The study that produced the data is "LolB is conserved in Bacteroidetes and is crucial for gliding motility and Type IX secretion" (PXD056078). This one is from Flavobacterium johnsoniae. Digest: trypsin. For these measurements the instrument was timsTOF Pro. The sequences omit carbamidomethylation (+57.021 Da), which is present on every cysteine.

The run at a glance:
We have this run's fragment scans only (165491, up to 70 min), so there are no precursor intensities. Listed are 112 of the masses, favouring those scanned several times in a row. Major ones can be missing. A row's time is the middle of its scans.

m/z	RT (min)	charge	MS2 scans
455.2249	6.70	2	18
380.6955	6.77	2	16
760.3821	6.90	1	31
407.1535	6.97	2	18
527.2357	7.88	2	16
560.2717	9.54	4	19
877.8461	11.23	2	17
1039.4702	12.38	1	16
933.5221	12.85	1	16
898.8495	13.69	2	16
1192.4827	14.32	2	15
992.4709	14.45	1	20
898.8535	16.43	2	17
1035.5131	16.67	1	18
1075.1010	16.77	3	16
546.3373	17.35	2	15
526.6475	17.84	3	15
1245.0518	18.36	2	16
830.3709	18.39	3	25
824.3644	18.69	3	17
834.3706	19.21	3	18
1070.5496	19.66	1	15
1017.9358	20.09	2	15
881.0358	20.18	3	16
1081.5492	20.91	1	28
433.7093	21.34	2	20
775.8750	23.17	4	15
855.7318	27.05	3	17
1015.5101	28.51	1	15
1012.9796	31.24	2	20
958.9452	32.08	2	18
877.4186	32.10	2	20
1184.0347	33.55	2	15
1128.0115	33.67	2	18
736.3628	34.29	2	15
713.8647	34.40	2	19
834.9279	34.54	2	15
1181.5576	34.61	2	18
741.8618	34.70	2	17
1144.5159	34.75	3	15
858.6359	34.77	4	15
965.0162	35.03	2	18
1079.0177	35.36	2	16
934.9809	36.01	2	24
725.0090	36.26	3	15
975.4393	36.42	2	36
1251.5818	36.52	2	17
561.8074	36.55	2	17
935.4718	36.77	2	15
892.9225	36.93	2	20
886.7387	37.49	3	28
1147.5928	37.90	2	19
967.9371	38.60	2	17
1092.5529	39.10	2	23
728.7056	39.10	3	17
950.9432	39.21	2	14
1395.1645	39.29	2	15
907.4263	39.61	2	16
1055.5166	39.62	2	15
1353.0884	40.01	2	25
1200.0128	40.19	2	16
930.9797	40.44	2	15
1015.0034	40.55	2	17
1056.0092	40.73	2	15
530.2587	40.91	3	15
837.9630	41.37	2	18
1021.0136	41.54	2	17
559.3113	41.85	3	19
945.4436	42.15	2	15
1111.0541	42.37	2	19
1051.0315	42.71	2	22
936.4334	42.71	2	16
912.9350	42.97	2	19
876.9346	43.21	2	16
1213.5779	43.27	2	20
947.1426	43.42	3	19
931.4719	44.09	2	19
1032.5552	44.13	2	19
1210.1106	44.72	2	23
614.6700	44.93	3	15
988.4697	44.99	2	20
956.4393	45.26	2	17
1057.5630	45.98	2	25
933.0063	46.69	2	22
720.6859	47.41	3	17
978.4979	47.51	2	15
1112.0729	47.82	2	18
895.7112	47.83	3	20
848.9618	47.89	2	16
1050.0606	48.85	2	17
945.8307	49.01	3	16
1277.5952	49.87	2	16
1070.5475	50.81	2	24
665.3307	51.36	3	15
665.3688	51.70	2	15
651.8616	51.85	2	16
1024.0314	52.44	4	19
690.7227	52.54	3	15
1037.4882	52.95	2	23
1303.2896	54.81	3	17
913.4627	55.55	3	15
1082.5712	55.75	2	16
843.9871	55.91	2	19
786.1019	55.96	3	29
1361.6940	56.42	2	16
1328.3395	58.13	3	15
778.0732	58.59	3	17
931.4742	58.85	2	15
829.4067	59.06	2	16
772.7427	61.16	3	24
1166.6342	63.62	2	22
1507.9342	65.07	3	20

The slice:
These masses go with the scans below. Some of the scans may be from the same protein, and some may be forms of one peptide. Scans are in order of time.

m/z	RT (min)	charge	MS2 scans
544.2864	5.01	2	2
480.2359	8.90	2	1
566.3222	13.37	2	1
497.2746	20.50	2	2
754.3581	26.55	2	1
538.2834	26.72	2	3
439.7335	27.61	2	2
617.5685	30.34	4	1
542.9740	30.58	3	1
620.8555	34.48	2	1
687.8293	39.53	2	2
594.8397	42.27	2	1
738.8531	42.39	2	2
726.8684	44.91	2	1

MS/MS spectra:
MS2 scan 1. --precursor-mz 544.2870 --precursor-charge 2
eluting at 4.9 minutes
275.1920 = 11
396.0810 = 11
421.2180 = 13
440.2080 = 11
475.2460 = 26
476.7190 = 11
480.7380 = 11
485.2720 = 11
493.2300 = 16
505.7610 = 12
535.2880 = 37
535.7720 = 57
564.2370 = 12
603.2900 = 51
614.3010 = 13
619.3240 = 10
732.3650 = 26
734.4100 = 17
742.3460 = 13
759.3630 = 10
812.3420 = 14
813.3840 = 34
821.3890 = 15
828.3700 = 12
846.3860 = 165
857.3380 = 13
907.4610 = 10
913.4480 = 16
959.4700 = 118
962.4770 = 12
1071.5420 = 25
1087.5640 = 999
Peptide matches:
- KLNEQYHR: 0.99
Source protein: Transporter, CPA2 family (SAMN05444388_102598, A0A1M6WLL9)
Fragment assignments: 475.2460 [y3], 485.2720 [b4], 535.2880 [precursor-18^2], 535.7720 [precursor-17^2], 603.2900 [y4], 759.3630 [b6-17], 828.3700 [y6-18], 846.3860 [y6], 913.4480 [b7], 959.4700 [y7], 1087.5640 [precursor]

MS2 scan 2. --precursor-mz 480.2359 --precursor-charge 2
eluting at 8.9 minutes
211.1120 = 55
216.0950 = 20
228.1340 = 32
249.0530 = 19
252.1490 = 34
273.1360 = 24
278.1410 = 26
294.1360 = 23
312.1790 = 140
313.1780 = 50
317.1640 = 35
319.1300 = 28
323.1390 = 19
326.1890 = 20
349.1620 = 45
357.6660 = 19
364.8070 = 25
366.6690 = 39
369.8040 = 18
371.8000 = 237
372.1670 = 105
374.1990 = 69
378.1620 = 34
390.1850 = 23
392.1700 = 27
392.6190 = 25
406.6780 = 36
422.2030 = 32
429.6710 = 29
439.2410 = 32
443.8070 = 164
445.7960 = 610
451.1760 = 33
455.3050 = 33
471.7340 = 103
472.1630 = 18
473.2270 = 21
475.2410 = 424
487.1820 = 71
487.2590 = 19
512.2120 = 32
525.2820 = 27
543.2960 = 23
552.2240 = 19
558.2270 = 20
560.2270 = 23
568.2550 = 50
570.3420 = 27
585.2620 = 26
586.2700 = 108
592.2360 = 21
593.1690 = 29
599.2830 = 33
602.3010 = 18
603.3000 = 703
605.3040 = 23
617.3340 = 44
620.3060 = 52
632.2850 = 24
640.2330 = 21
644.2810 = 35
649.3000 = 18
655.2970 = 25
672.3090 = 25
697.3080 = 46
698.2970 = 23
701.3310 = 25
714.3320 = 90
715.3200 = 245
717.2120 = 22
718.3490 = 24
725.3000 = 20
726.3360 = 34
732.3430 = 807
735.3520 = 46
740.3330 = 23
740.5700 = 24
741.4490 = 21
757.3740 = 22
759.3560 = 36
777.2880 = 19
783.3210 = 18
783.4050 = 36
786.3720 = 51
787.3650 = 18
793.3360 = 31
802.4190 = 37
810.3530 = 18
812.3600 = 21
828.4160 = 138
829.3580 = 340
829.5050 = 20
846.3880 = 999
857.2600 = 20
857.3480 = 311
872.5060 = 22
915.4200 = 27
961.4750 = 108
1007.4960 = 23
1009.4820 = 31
Compared with scan 1, the neutral mass is about 128.10 Da lighter. Recurring here: scan 1's y3, y4 and y6.
Peptide matches:
- LNEQYHR: 0.99
Source protein: Transporter, CPA2 family (SAMN05444388_102598, A0A1M6WLL9)
Fragment assignments: 228.1340 [b2], 312.1790 [y2], 357.6660 [y5-18^2], 475.2410 [y3], 558.2270 [EQYH internal], 586.2700 [y4-17], 603.3000 [y4], 714.3320 [y5-18], 715.3200 [y5-17], 732.3430 [y5], 829.3580 [y6-17], 846.3880 [y6]

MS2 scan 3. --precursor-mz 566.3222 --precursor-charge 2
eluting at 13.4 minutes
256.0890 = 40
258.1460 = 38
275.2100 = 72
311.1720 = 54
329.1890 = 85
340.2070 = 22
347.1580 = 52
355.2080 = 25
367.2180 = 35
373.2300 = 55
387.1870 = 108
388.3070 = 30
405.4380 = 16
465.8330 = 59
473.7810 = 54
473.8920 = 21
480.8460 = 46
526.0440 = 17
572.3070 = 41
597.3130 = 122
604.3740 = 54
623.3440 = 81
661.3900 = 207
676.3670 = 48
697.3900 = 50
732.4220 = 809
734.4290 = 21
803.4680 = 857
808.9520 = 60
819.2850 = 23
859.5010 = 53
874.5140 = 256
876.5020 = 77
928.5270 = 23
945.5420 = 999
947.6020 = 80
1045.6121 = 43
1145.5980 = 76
Peptide matches:
- SVAAAAGSEIKK: 0.99
Source protein: Aldehyde dehydrogenase (Fjoh_4244, A5FC19)
Fragment assignments: 258.1460 [b3], 275.2100 [y2], 311.1720 [b4-18], 329.1890 [b4], 387.1870 [GSEI internal], 597.3130 [b8-18], 604.3740 [y5], 661.3900 [y6], 732.4220 [y7], 803.4680 [y8], 874.5140 [y9], 928.5270 [y10-17], 945.5420 [y10]

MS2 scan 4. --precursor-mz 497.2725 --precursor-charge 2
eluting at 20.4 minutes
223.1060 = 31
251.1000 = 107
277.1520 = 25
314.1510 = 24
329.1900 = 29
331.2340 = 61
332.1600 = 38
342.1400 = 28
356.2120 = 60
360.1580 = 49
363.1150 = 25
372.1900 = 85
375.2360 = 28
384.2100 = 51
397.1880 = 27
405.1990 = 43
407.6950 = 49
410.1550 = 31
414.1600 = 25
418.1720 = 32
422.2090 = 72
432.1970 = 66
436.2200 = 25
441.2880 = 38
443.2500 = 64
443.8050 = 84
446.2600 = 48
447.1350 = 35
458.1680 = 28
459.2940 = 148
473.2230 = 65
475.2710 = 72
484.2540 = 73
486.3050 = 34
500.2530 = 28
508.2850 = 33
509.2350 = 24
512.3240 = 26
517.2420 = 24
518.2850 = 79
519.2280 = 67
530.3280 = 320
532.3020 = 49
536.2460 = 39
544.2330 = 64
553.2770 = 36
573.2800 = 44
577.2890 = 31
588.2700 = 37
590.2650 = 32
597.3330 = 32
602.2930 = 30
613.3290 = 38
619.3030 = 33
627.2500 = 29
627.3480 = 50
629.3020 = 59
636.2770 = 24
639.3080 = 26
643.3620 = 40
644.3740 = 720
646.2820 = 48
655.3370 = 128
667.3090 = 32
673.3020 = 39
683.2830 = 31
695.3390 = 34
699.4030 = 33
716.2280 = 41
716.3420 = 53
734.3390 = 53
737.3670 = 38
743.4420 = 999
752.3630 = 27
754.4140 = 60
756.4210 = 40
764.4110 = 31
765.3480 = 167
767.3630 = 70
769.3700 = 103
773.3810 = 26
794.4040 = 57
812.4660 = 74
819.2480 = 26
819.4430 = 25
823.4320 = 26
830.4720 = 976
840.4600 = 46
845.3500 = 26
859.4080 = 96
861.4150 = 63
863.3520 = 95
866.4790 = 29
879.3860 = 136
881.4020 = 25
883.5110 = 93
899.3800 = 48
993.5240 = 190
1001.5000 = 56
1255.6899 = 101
Peptide matches:
- YSVNAQAIK: 0.99
Source protein: Transporter, CPA2 family (SAMN05444388_102598, A0A1M6WLL9)
Fragment assignments: 223.1060 [a2], 251.1000 [b2], 331.2340 [y3], 332.1600 [b3-18], 372.1900 [SVNA internal], 459.2940 [y4], 517.2420 [b5-18], 530.3280 [y5], 627.3480 [y6-17], 644.3740 [y6], 646.2820 [b6-17], 716.3420 [b7-18], 734.3390 [b7], 743.4420 [y7], 812.4660 [y8-18], 830.4720 [y8]

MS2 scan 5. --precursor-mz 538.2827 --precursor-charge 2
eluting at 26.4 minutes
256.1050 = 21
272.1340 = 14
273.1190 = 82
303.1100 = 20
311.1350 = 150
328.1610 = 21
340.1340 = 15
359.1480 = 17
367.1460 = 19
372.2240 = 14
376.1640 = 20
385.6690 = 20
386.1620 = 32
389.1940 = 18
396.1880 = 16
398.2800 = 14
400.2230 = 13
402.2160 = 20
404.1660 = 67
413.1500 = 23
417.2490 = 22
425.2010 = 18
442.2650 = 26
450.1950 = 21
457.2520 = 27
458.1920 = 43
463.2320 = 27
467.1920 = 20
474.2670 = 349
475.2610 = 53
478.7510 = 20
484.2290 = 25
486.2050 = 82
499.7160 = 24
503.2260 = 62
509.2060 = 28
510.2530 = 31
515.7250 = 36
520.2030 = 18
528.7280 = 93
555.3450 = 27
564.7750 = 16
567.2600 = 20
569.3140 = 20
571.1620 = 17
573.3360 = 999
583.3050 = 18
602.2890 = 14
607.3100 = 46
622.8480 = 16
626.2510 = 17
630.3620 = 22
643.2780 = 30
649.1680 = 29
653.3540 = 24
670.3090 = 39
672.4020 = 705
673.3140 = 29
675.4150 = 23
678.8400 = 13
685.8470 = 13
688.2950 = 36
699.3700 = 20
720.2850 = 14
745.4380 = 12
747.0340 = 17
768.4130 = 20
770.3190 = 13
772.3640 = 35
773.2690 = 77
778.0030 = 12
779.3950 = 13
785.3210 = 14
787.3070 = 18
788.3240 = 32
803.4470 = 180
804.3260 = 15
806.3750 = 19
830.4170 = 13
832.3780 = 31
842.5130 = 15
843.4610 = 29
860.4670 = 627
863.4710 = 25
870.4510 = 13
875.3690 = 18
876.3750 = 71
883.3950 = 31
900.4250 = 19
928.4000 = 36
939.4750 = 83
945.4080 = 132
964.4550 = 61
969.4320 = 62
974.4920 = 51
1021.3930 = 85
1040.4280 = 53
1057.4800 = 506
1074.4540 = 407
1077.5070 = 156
Peptide matches:
- TNGMVVGIER: 0.99
Source protein: Transporter, CPA2 family (SAMN05444388_102598, A0A1M6WLL9)
Fragment assignments: 273.1190 [b3], 303.1100 [NGM internal], 376.1640 [a4], 400.2230 [y3-17], 404.1660 [b4], 417.2490 [y3], 474.2670 [y4], 478.7510 [y9-18^2], 486.2050 [b5-17], 503.2260 [b5], 573.3360 [y5], 602.2890 [b6], 672.4020 [y6], 803.4470 [y7], 860.4670 [y8], 974.4920 [y9]

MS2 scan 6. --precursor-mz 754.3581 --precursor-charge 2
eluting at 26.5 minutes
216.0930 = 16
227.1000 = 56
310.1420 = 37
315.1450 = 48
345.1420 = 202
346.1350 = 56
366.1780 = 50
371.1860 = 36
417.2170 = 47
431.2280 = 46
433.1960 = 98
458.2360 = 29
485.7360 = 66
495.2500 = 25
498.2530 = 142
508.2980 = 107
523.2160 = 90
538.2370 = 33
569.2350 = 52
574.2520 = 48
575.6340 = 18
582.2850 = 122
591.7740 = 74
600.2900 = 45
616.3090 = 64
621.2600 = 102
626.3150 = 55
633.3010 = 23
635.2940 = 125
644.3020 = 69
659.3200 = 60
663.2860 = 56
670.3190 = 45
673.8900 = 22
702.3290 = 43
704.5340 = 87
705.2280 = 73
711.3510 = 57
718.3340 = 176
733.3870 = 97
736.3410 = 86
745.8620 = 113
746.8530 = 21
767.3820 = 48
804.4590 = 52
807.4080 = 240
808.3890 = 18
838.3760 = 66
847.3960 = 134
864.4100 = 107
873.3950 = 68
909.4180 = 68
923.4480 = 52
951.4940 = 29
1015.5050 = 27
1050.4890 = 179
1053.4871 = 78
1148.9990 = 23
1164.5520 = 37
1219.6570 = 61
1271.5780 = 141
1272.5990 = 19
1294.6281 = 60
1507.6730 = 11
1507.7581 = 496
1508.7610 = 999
Peptide matches:
- SQEIWQTATDSNK: 0.90
Source protein: Uncharacterized conserved protein, DUF1501 family (SAMN05444388_11138, A0A1M5T9K3)
Fragment assignments: 345.1420 [b3], 582.2850 [y10^2], 616.3090 [a5], 635.2940 [y6], 644.3020 [b5], 702.3290 [y12-17^2], 718.3340 [y7-18], 736.3410 [y7], 847.3960 [y8-17], 864.4100 [y8], 873.3950 [b7], 1050.4890 [y9]

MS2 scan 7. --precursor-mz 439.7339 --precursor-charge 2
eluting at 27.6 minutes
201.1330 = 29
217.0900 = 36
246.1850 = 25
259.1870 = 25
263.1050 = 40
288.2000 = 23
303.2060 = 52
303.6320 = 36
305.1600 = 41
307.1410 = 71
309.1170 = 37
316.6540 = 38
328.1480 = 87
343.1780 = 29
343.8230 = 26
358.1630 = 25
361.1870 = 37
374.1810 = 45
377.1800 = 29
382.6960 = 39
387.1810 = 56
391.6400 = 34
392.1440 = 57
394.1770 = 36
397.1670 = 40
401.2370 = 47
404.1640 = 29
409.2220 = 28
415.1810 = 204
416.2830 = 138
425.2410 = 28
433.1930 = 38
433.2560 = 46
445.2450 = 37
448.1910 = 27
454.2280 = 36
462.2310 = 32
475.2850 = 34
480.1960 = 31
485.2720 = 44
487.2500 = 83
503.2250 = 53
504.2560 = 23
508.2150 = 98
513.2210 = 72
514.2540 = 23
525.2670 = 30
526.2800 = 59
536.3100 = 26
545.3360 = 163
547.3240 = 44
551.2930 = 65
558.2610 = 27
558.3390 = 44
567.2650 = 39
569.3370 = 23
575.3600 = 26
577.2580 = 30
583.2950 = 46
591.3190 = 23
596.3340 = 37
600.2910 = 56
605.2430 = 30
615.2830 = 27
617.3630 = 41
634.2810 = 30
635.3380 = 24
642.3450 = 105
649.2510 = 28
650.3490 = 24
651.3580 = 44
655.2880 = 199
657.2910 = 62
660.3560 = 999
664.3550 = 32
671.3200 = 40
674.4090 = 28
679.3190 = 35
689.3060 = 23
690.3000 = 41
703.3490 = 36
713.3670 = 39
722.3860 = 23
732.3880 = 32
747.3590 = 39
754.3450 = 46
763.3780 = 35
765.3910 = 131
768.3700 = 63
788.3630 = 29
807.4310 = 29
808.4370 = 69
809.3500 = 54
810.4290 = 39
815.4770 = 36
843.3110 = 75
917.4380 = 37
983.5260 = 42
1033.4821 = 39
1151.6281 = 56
Peptide matches:
- AFDELGVK: 0.99
Source protein: Transporter, CPA2 family (SAMN05444388_102598, A0A1M6WLL9)
Fragment assignments: 246.1850 [y2], 303.2060 [y3], 358.1630 [DEL internal], 416.2830 [y4], 545.3360 [y5], 558.2610 [b5-18], 615.2830 [b6-18], 642.3450 [y6-18], 660.3560 [y6], 807.4310 [y7]

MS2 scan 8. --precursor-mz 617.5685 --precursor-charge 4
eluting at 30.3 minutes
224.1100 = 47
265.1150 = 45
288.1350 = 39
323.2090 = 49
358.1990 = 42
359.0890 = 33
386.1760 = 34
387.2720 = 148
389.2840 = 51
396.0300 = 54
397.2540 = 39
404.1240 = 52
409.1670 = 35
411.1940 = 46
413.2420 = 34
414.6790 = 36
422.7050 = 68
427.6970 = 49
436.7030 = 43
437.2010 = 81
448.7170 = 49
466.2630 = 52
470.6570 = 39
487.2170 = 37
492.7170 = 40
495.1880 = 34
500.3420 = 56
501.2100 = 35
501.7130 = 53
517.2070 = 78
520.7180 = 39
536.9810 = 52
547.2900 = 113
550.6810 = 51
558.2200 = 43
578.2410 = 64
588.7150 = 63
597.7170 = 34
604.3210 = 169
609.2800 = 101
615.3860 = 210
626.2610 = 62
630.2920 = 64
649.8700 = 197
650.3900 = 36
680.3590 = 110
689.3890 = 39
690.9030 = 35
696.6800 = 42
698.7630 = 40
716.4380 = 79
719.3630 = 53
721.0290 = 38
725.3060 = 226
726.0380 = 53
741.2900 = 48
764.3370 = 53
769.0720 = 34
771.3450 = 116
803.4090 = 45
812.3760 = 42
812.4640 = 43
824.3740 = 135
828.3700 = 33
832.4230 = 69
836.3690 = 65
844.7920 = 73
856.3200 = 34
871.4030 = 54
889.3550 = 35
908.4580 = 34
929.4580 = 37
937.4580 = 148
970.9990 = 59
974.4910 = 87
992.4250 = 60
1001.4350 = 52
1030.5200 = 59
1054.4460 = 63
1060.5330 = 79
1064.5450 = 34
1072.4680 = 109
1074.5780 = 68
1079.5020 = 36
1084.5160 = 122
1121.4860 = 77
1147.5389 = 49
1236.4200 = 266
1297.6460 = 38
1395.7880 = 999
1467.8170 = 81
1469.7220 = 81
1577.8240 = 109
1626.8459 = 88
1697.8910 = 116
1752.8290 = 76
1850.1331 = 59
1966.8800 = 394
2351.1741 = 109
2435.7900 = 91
Peptide matches:
- YLNHNETEAPPKVEETDIVLR: 0.90
Source protein: Transporter, CPA2 family (SAMN05444388_102598, A0A1M6WLL9)
Fragment assignments: 323.2090 [PPK internal], 386.1760 [b6^2], 387.2720 [y3], 427.6970 [b7-18^2], 436.7030 [b7^2], 615.3860 [y5], 649.8700 [y11^2], 680.3590 [PPKVEE internal], 689.3890 [y12-18^2], 716.4380 [y6], 771.3450 [b6], 1001.4350 [b8], 1030.5200 [y18-17^2], 1072.4680 [b9], 1395.7880 [y12]

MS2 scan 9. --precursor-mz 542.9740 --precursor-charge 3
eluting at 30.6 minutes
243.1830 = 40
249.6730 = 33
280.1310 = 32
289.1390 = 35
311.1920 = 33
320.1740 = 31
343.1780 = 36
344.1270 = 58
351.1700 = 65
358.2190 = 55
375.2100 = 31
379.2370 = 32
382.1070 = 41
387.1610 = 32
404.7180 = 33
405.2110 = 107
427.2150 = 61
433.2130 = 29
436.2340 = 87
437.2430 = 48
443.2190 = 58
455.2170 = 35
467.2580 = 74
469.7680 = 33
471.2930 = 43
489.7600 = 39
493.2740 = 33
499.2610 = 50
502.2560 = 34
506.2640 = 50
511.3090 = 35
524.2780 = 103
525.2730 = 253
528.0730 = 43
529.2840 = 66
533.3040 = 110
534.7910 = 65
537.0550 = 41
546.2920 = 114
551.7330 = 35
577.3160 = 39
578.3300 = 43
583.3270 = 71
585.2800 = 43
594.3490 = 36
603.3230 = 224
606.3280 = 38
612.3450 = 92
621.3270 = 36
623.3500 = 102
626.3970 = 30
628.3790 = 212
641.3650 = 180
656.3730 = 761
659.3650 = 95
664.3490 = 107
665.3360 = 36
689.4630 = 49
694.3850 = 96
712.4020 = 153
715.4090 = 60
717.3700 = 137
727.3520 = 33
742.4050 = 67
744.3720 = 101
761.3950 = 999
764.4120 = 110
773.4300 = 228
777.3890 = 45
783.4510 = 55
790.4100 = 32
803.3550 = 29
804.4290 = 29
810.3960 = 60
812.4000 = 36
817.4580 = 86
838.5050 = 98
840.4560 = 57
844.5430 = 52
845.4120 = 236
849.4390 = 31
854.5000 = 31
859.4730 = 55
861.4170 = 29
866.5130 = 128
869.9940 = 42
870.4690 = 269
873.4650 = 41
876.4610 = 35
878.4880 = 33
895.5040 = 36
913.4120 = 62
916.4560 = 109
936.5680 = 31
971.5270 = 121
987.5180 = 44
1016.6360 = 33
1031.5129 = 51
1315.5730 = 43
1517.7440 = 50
Peptide matches:
- RGEVTIPIPMKTER: 0.90
Source protein: Transporter, CPA2 family (SAMN05444388_102598, A0A1M6WLL9)
Fragment assignments: 320.1740 [b6-17^2], 343.1780 [b3], 405.2110 [y3], 525.2730 [b5-18], 533.3040 [y4], 628.3790 [a6], 656.3730 [b6], 664.3490 [y5], 744.3720 [y6-17], 761.3950 [y6], 866.5130 [b8], 971.5270 [y8]

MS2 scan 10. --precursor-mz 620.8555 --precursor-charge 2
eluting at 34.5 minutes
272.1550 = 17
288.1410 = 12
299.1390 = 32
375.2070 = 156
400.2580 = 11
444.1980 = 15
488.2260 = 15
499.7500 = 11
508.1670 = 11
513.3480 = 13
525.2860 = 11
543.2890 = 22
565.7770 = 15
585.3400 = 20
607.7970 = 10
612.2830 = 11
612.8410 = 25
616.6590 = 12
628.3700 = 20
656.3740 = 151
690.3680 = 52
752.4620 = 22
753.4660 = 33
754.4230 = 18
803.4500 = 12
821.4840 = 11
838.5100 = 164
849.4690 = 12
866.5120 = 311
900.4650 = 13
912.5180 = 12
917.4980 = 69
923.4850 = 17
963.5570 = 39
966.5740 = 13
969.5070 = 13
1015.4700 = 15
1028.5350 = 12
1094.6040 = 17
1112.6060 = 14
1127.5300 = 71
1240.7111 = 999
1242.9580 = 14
Peptide matches:
- RGEVTIPIPMK: 0.99
Source protein: Transporter, CPA2 family (SAMN05444388_102598, A0A1M6WLL9)
Fragment assignments: 375.2070 [y3], 543.2890 [b5], 585.3400 [y5], 656.3740 [b6], 838.5100 [a8], 866.5120 [b8], 963.5570 [b9], 1094.6040 [b10], 1240.7111 [precursor]

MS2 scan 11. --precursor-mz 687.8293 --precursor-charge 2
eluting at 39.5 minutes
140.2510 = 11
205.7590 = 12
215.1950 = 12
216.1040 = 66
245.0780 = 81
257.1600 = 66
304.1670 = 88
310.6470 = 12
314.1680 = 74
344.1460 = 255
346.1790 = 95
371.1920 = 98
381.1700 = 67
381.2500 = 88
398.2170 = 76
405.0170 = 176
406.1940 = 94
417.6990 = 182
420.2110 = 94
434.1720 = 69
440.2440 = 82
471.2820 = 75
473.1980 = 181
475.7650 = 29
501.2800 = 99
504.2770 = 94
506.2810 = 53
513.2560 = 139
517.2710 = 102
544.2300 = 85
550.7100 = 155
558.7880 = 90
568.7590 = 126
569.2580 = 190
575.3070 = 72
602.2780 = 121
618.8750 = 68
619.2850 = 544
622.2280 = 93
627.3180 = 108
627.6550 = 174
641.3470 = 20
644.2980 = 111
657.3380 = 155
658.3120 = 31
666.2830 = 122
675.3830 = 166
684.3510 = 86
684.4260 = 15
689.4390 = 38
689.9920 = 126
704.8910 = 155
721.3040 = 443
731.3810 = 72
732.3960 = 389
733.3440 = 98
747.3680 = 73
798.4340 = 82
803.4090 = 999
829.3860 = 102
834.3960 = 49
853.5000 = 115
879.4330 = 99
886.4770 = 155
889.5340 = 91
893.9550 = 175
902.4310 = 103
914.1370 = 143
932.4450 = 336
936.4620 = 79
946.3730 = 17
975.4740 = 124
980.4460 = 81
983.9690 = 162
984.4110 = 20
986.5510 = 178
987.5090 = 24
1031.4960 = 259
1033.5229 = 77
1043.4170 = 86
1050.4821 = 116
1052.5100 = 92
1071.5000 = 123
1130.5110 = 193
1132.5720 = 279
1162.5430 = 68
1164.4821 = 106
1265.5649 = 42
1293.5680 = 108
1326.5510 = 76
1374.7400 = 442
Peptide matches:
- VDEVEALWEER: 0.98
Source protein: Transporter, CPA2 family (SAMN05444388_102598, A0A1M6WLL9)
Fragment assignments: 304.1670 [y2], 344.1460 [b3], 619.2850 [y4], 803.4090 [y6], 932.4450 [y7], 1071.5000 [b9]

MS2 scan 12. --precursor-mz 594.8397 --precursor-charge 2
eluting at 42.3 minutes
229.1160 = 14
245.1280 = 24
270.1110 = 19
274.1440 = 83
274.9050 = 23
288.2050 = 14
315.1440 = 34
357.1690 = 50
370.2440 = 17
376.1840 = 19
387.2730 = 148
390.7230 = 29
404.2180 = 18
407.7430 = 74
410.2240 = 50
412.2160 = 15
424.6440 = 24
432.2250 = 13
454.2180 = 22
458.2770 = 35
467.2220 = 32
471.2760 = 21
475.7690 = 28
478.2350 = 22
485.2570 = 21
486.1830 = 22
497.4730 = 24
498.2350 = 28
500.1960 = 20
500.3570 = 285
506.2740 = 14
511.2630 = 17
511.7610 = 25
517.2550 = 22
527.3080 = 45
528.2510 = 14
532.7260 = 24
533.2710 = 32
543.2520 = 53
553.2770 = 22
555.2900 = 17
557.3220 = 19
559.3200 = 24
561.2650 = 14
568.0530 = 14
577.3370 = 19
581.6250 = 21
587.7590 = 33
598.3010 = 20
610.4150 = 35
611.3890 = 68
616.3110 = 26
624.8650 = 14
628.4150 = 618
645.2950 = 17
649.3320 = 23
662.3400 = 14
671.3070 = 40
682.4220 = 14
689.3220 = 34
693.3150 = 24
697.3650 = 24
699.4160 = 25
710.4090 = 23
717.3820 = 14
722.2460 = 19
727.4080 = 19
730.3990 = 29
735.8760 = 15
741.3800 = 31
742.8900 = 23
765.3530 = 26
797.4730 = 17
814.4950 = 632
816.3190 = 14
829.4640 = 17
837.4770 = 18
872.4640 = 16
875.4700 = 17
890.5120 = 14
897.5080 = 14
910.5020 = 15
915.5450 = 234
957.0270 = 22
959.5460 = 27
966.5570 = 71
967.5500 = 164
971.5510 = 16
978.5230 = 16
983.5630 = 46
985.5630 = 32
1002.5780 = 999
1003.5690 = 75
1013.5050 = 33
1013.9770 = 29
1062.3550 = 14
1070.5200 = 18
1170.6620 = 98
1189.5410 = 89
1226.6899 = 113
Peptide matches:
- SVSTWQIVLR: 0.99
Source protein: Transporter, CPA2 family (SAMN05444388_102598, A0A1M6WLL9)
Fragment assignments: 274.1440 [b3], 288.2050 [y2], 315.1440 [WQ internal], 370.2440 [y3-17], 387.2730 [y3], 458.2770 [y7^2], 500.3570 [y4], 533.2710 [a5], 543.2520 [b5-18], 561.2650 [b5], 611.3890 [y5-17], 628.4150 [y5], 671.3070 [b6-18], 689.3220 [b6], 797.4730 [y6-17], 814.4950 [y6], 915.5450 [y7], 985.5630 [y8-17], 1002.5780 [y8]

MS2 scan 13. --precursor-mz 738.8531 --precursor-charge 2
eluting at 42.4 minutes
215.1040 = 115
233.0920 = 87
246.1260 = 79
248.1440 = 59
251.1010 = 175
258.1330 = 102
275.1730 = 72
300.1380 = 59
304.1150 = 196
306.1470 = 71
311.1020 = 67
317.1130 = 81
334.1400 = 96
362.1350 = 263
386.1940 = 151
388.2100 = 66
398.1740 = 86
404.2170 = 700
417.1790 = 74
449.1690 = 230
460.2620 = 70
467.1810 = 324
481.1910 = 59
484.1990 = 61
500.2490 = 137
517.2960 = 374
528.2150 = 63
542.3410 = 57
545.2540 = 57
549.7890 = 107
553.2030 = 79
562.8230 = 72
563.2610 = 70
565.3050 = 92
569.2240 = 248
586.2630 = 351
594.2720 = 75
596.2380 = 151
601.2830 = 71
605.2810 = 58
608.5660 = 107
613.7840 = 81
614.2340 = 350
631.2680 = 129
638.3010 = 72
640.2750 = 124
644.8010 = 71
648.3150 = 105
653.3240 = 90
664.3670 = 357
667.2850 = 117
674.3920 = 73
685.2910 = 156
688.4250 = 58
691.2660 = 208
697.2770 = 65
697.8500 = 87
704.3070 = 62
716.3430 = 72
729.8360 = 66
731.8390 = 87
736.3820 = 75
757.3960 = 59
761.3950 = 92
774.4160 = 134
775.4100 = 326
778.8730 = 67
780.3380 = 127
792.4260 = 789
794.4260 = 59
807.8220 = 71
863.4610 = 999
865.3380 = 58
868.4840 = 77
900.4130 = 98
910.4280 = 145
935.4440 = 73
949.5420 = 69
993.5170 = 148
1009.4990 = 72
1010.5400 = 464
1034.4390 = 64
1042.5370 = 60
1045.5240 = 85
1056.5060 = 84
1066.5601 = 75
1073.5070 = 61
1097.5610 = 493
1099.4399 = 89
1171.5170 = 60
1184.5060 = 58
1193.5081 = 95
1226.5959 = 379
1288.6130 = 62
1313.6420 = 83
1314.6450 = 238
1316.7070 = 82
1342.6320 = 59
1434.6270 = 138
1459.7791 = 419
Peptide matches:
- YSESFAQFLEQK: 0.99
Source protein: Transporter, CPA2 family (SAMN05444388_102598, A0A1M6WLL9)
Fragment assignments: 233.0920 [b2-18], 251.1010 [b2], 275.1730 [y2], 304.1150 [SES internal], 306.1470 [SFA internal], 362.1350 [b3-18], 388.2100 [y6-17^2], 404.2170 [y3], 449.1690 [b4-18], 467.1810 [b4], 517.2960 [y4], 596.2380 [b5-18], 605.2810 [y10-17^2], 614.2340 [b5], 648.3150 [y11-18^2], 664.3670 [y5], 667.2850 [b6-18], 685.2910 [b6], 729.8360 [precursor-18^2], 774.4160 [y6-18], 775.4100 [y6-17], 792.4260 [y6], 863.4610 [y7], 993.5170 [y8-17], 1010.5400 [y8], 1073.5070 [b9], 1097.5610 [y9], 1184.5060 [b10-18], 1226.5959 [y10], 1313.6420 [y11]

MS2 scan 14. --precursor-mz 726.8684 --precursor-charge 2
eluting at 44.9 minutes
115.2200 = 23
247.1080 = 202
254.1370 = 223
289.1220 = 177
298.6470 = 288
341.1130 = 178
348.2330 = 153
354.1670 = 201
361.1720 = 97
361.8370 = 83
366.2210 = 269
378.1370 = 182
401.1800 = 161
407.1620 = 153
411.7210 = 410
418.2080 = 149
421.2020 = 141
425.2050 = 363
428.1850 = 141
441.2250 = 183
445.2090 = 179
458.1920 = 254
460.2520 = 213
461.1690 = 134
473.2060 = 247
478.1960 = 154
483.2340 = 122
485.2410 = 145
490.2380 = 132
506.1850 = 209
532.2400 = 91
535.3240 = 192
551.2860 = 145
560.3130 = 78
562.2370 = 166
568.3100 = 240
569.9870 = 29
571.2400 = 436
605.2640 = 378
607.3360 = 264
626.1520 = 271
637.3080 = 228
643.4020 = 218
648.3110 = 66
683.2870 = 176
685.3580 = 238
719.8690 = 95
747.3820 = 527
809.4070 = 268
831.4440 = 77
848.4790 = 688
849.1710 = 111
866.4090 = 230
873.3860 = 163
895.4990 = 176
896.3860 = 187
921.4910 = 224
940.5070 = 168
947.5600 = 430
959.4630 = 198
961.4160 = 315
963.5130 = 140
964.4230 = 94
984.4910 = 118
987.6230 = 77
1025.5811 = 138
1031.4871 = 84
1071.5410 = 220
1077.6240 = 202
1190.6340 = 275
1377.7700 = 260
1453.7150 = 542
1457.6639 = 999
Peptide matches:
- FDDGAVFVNEIVK: 0.90
Source protein: Aldehyde dehydrogenase (Fjoh_4244, A5FC19)
Fragment assignments: 378.1370 [b3], 478.1960 [a5], 506.1850 [b5], 605.2640 [b6], 848.4790 [y7], 947.5600 [y8], 1190.6340 [y11]

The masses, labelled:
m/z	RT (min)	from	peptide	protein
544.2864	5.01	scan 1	KLNEQYHR	Transporter, CPA2 family (A0A1M6WLL9)
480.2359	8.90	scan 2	LNEQYHR	Transporter, CPA2 family (A0A1M6WLL9)
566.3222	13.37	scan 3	SVAAAAGSEIKK	Aldehyde dehydrogenase (A5FC19)
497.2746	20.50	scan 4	YSVNAQAIK	Transporter, CPA2 family (A0A1M6WLL9)
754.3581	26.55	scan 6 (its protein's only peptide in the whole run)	SQEIWQTATDSNK	Uncharacterized conserved protein, DUF1501 family (A0A1M5T9K3) (rests on one peptide)
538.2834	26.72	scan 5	TNGMVVGIER	Transporter, CPA2 family (A0A1M6WLL9)
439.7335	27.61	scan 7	AFDELGVK	Transporter, CPA2 family (A0A1M6WLL9)
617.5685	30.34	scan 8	YLNHNETEAPPKVEETDIVLR	Transporter, CPA2 family (A0A1M6WLL9)
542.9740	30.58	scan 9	RGEVTIPIPMKTER	Transporter, CPA2 family (A0A1M6WLL9)
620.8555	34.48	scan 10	RGEVTIPIPMK	Transporter, CPA2 family (A0A1M6WLL9)
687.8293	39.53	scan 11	VDEVEALWEER	Transporter, CPA2 family (A0A1M6WLL9)
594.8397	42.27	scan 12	SVSTWQIVLR	Transporter, CPA2 family (A0A1M6WLL9)
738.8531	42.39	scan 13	YSESFAQFLEQK	Transporter, CPA2 family (A0A1M6WLL9)
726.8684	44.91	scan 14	FDDGAVFVNEIVK	Aldehyde dehydrogenase (A5FC19)

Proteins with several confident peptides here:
- Scans 1, 2, 4, 5, 7, 8, 9, 10, 11, 12 and 13: 11 peptides of Transporter, CPA2 family (SAMN05444388_102598, A0A1M6WLL9). These scans cover residues 147-154, 390-401, 413-431, 491-501, 552-559, 624-637, 659-679 and 700-709 of its 745 residues.
- Scans 3 and 14: 2 peptides of Aldehyde dehydrogenase (Fjoh_4244, A5FC19). These scans cover residues 212-223 and 402-414 of its 452 residues.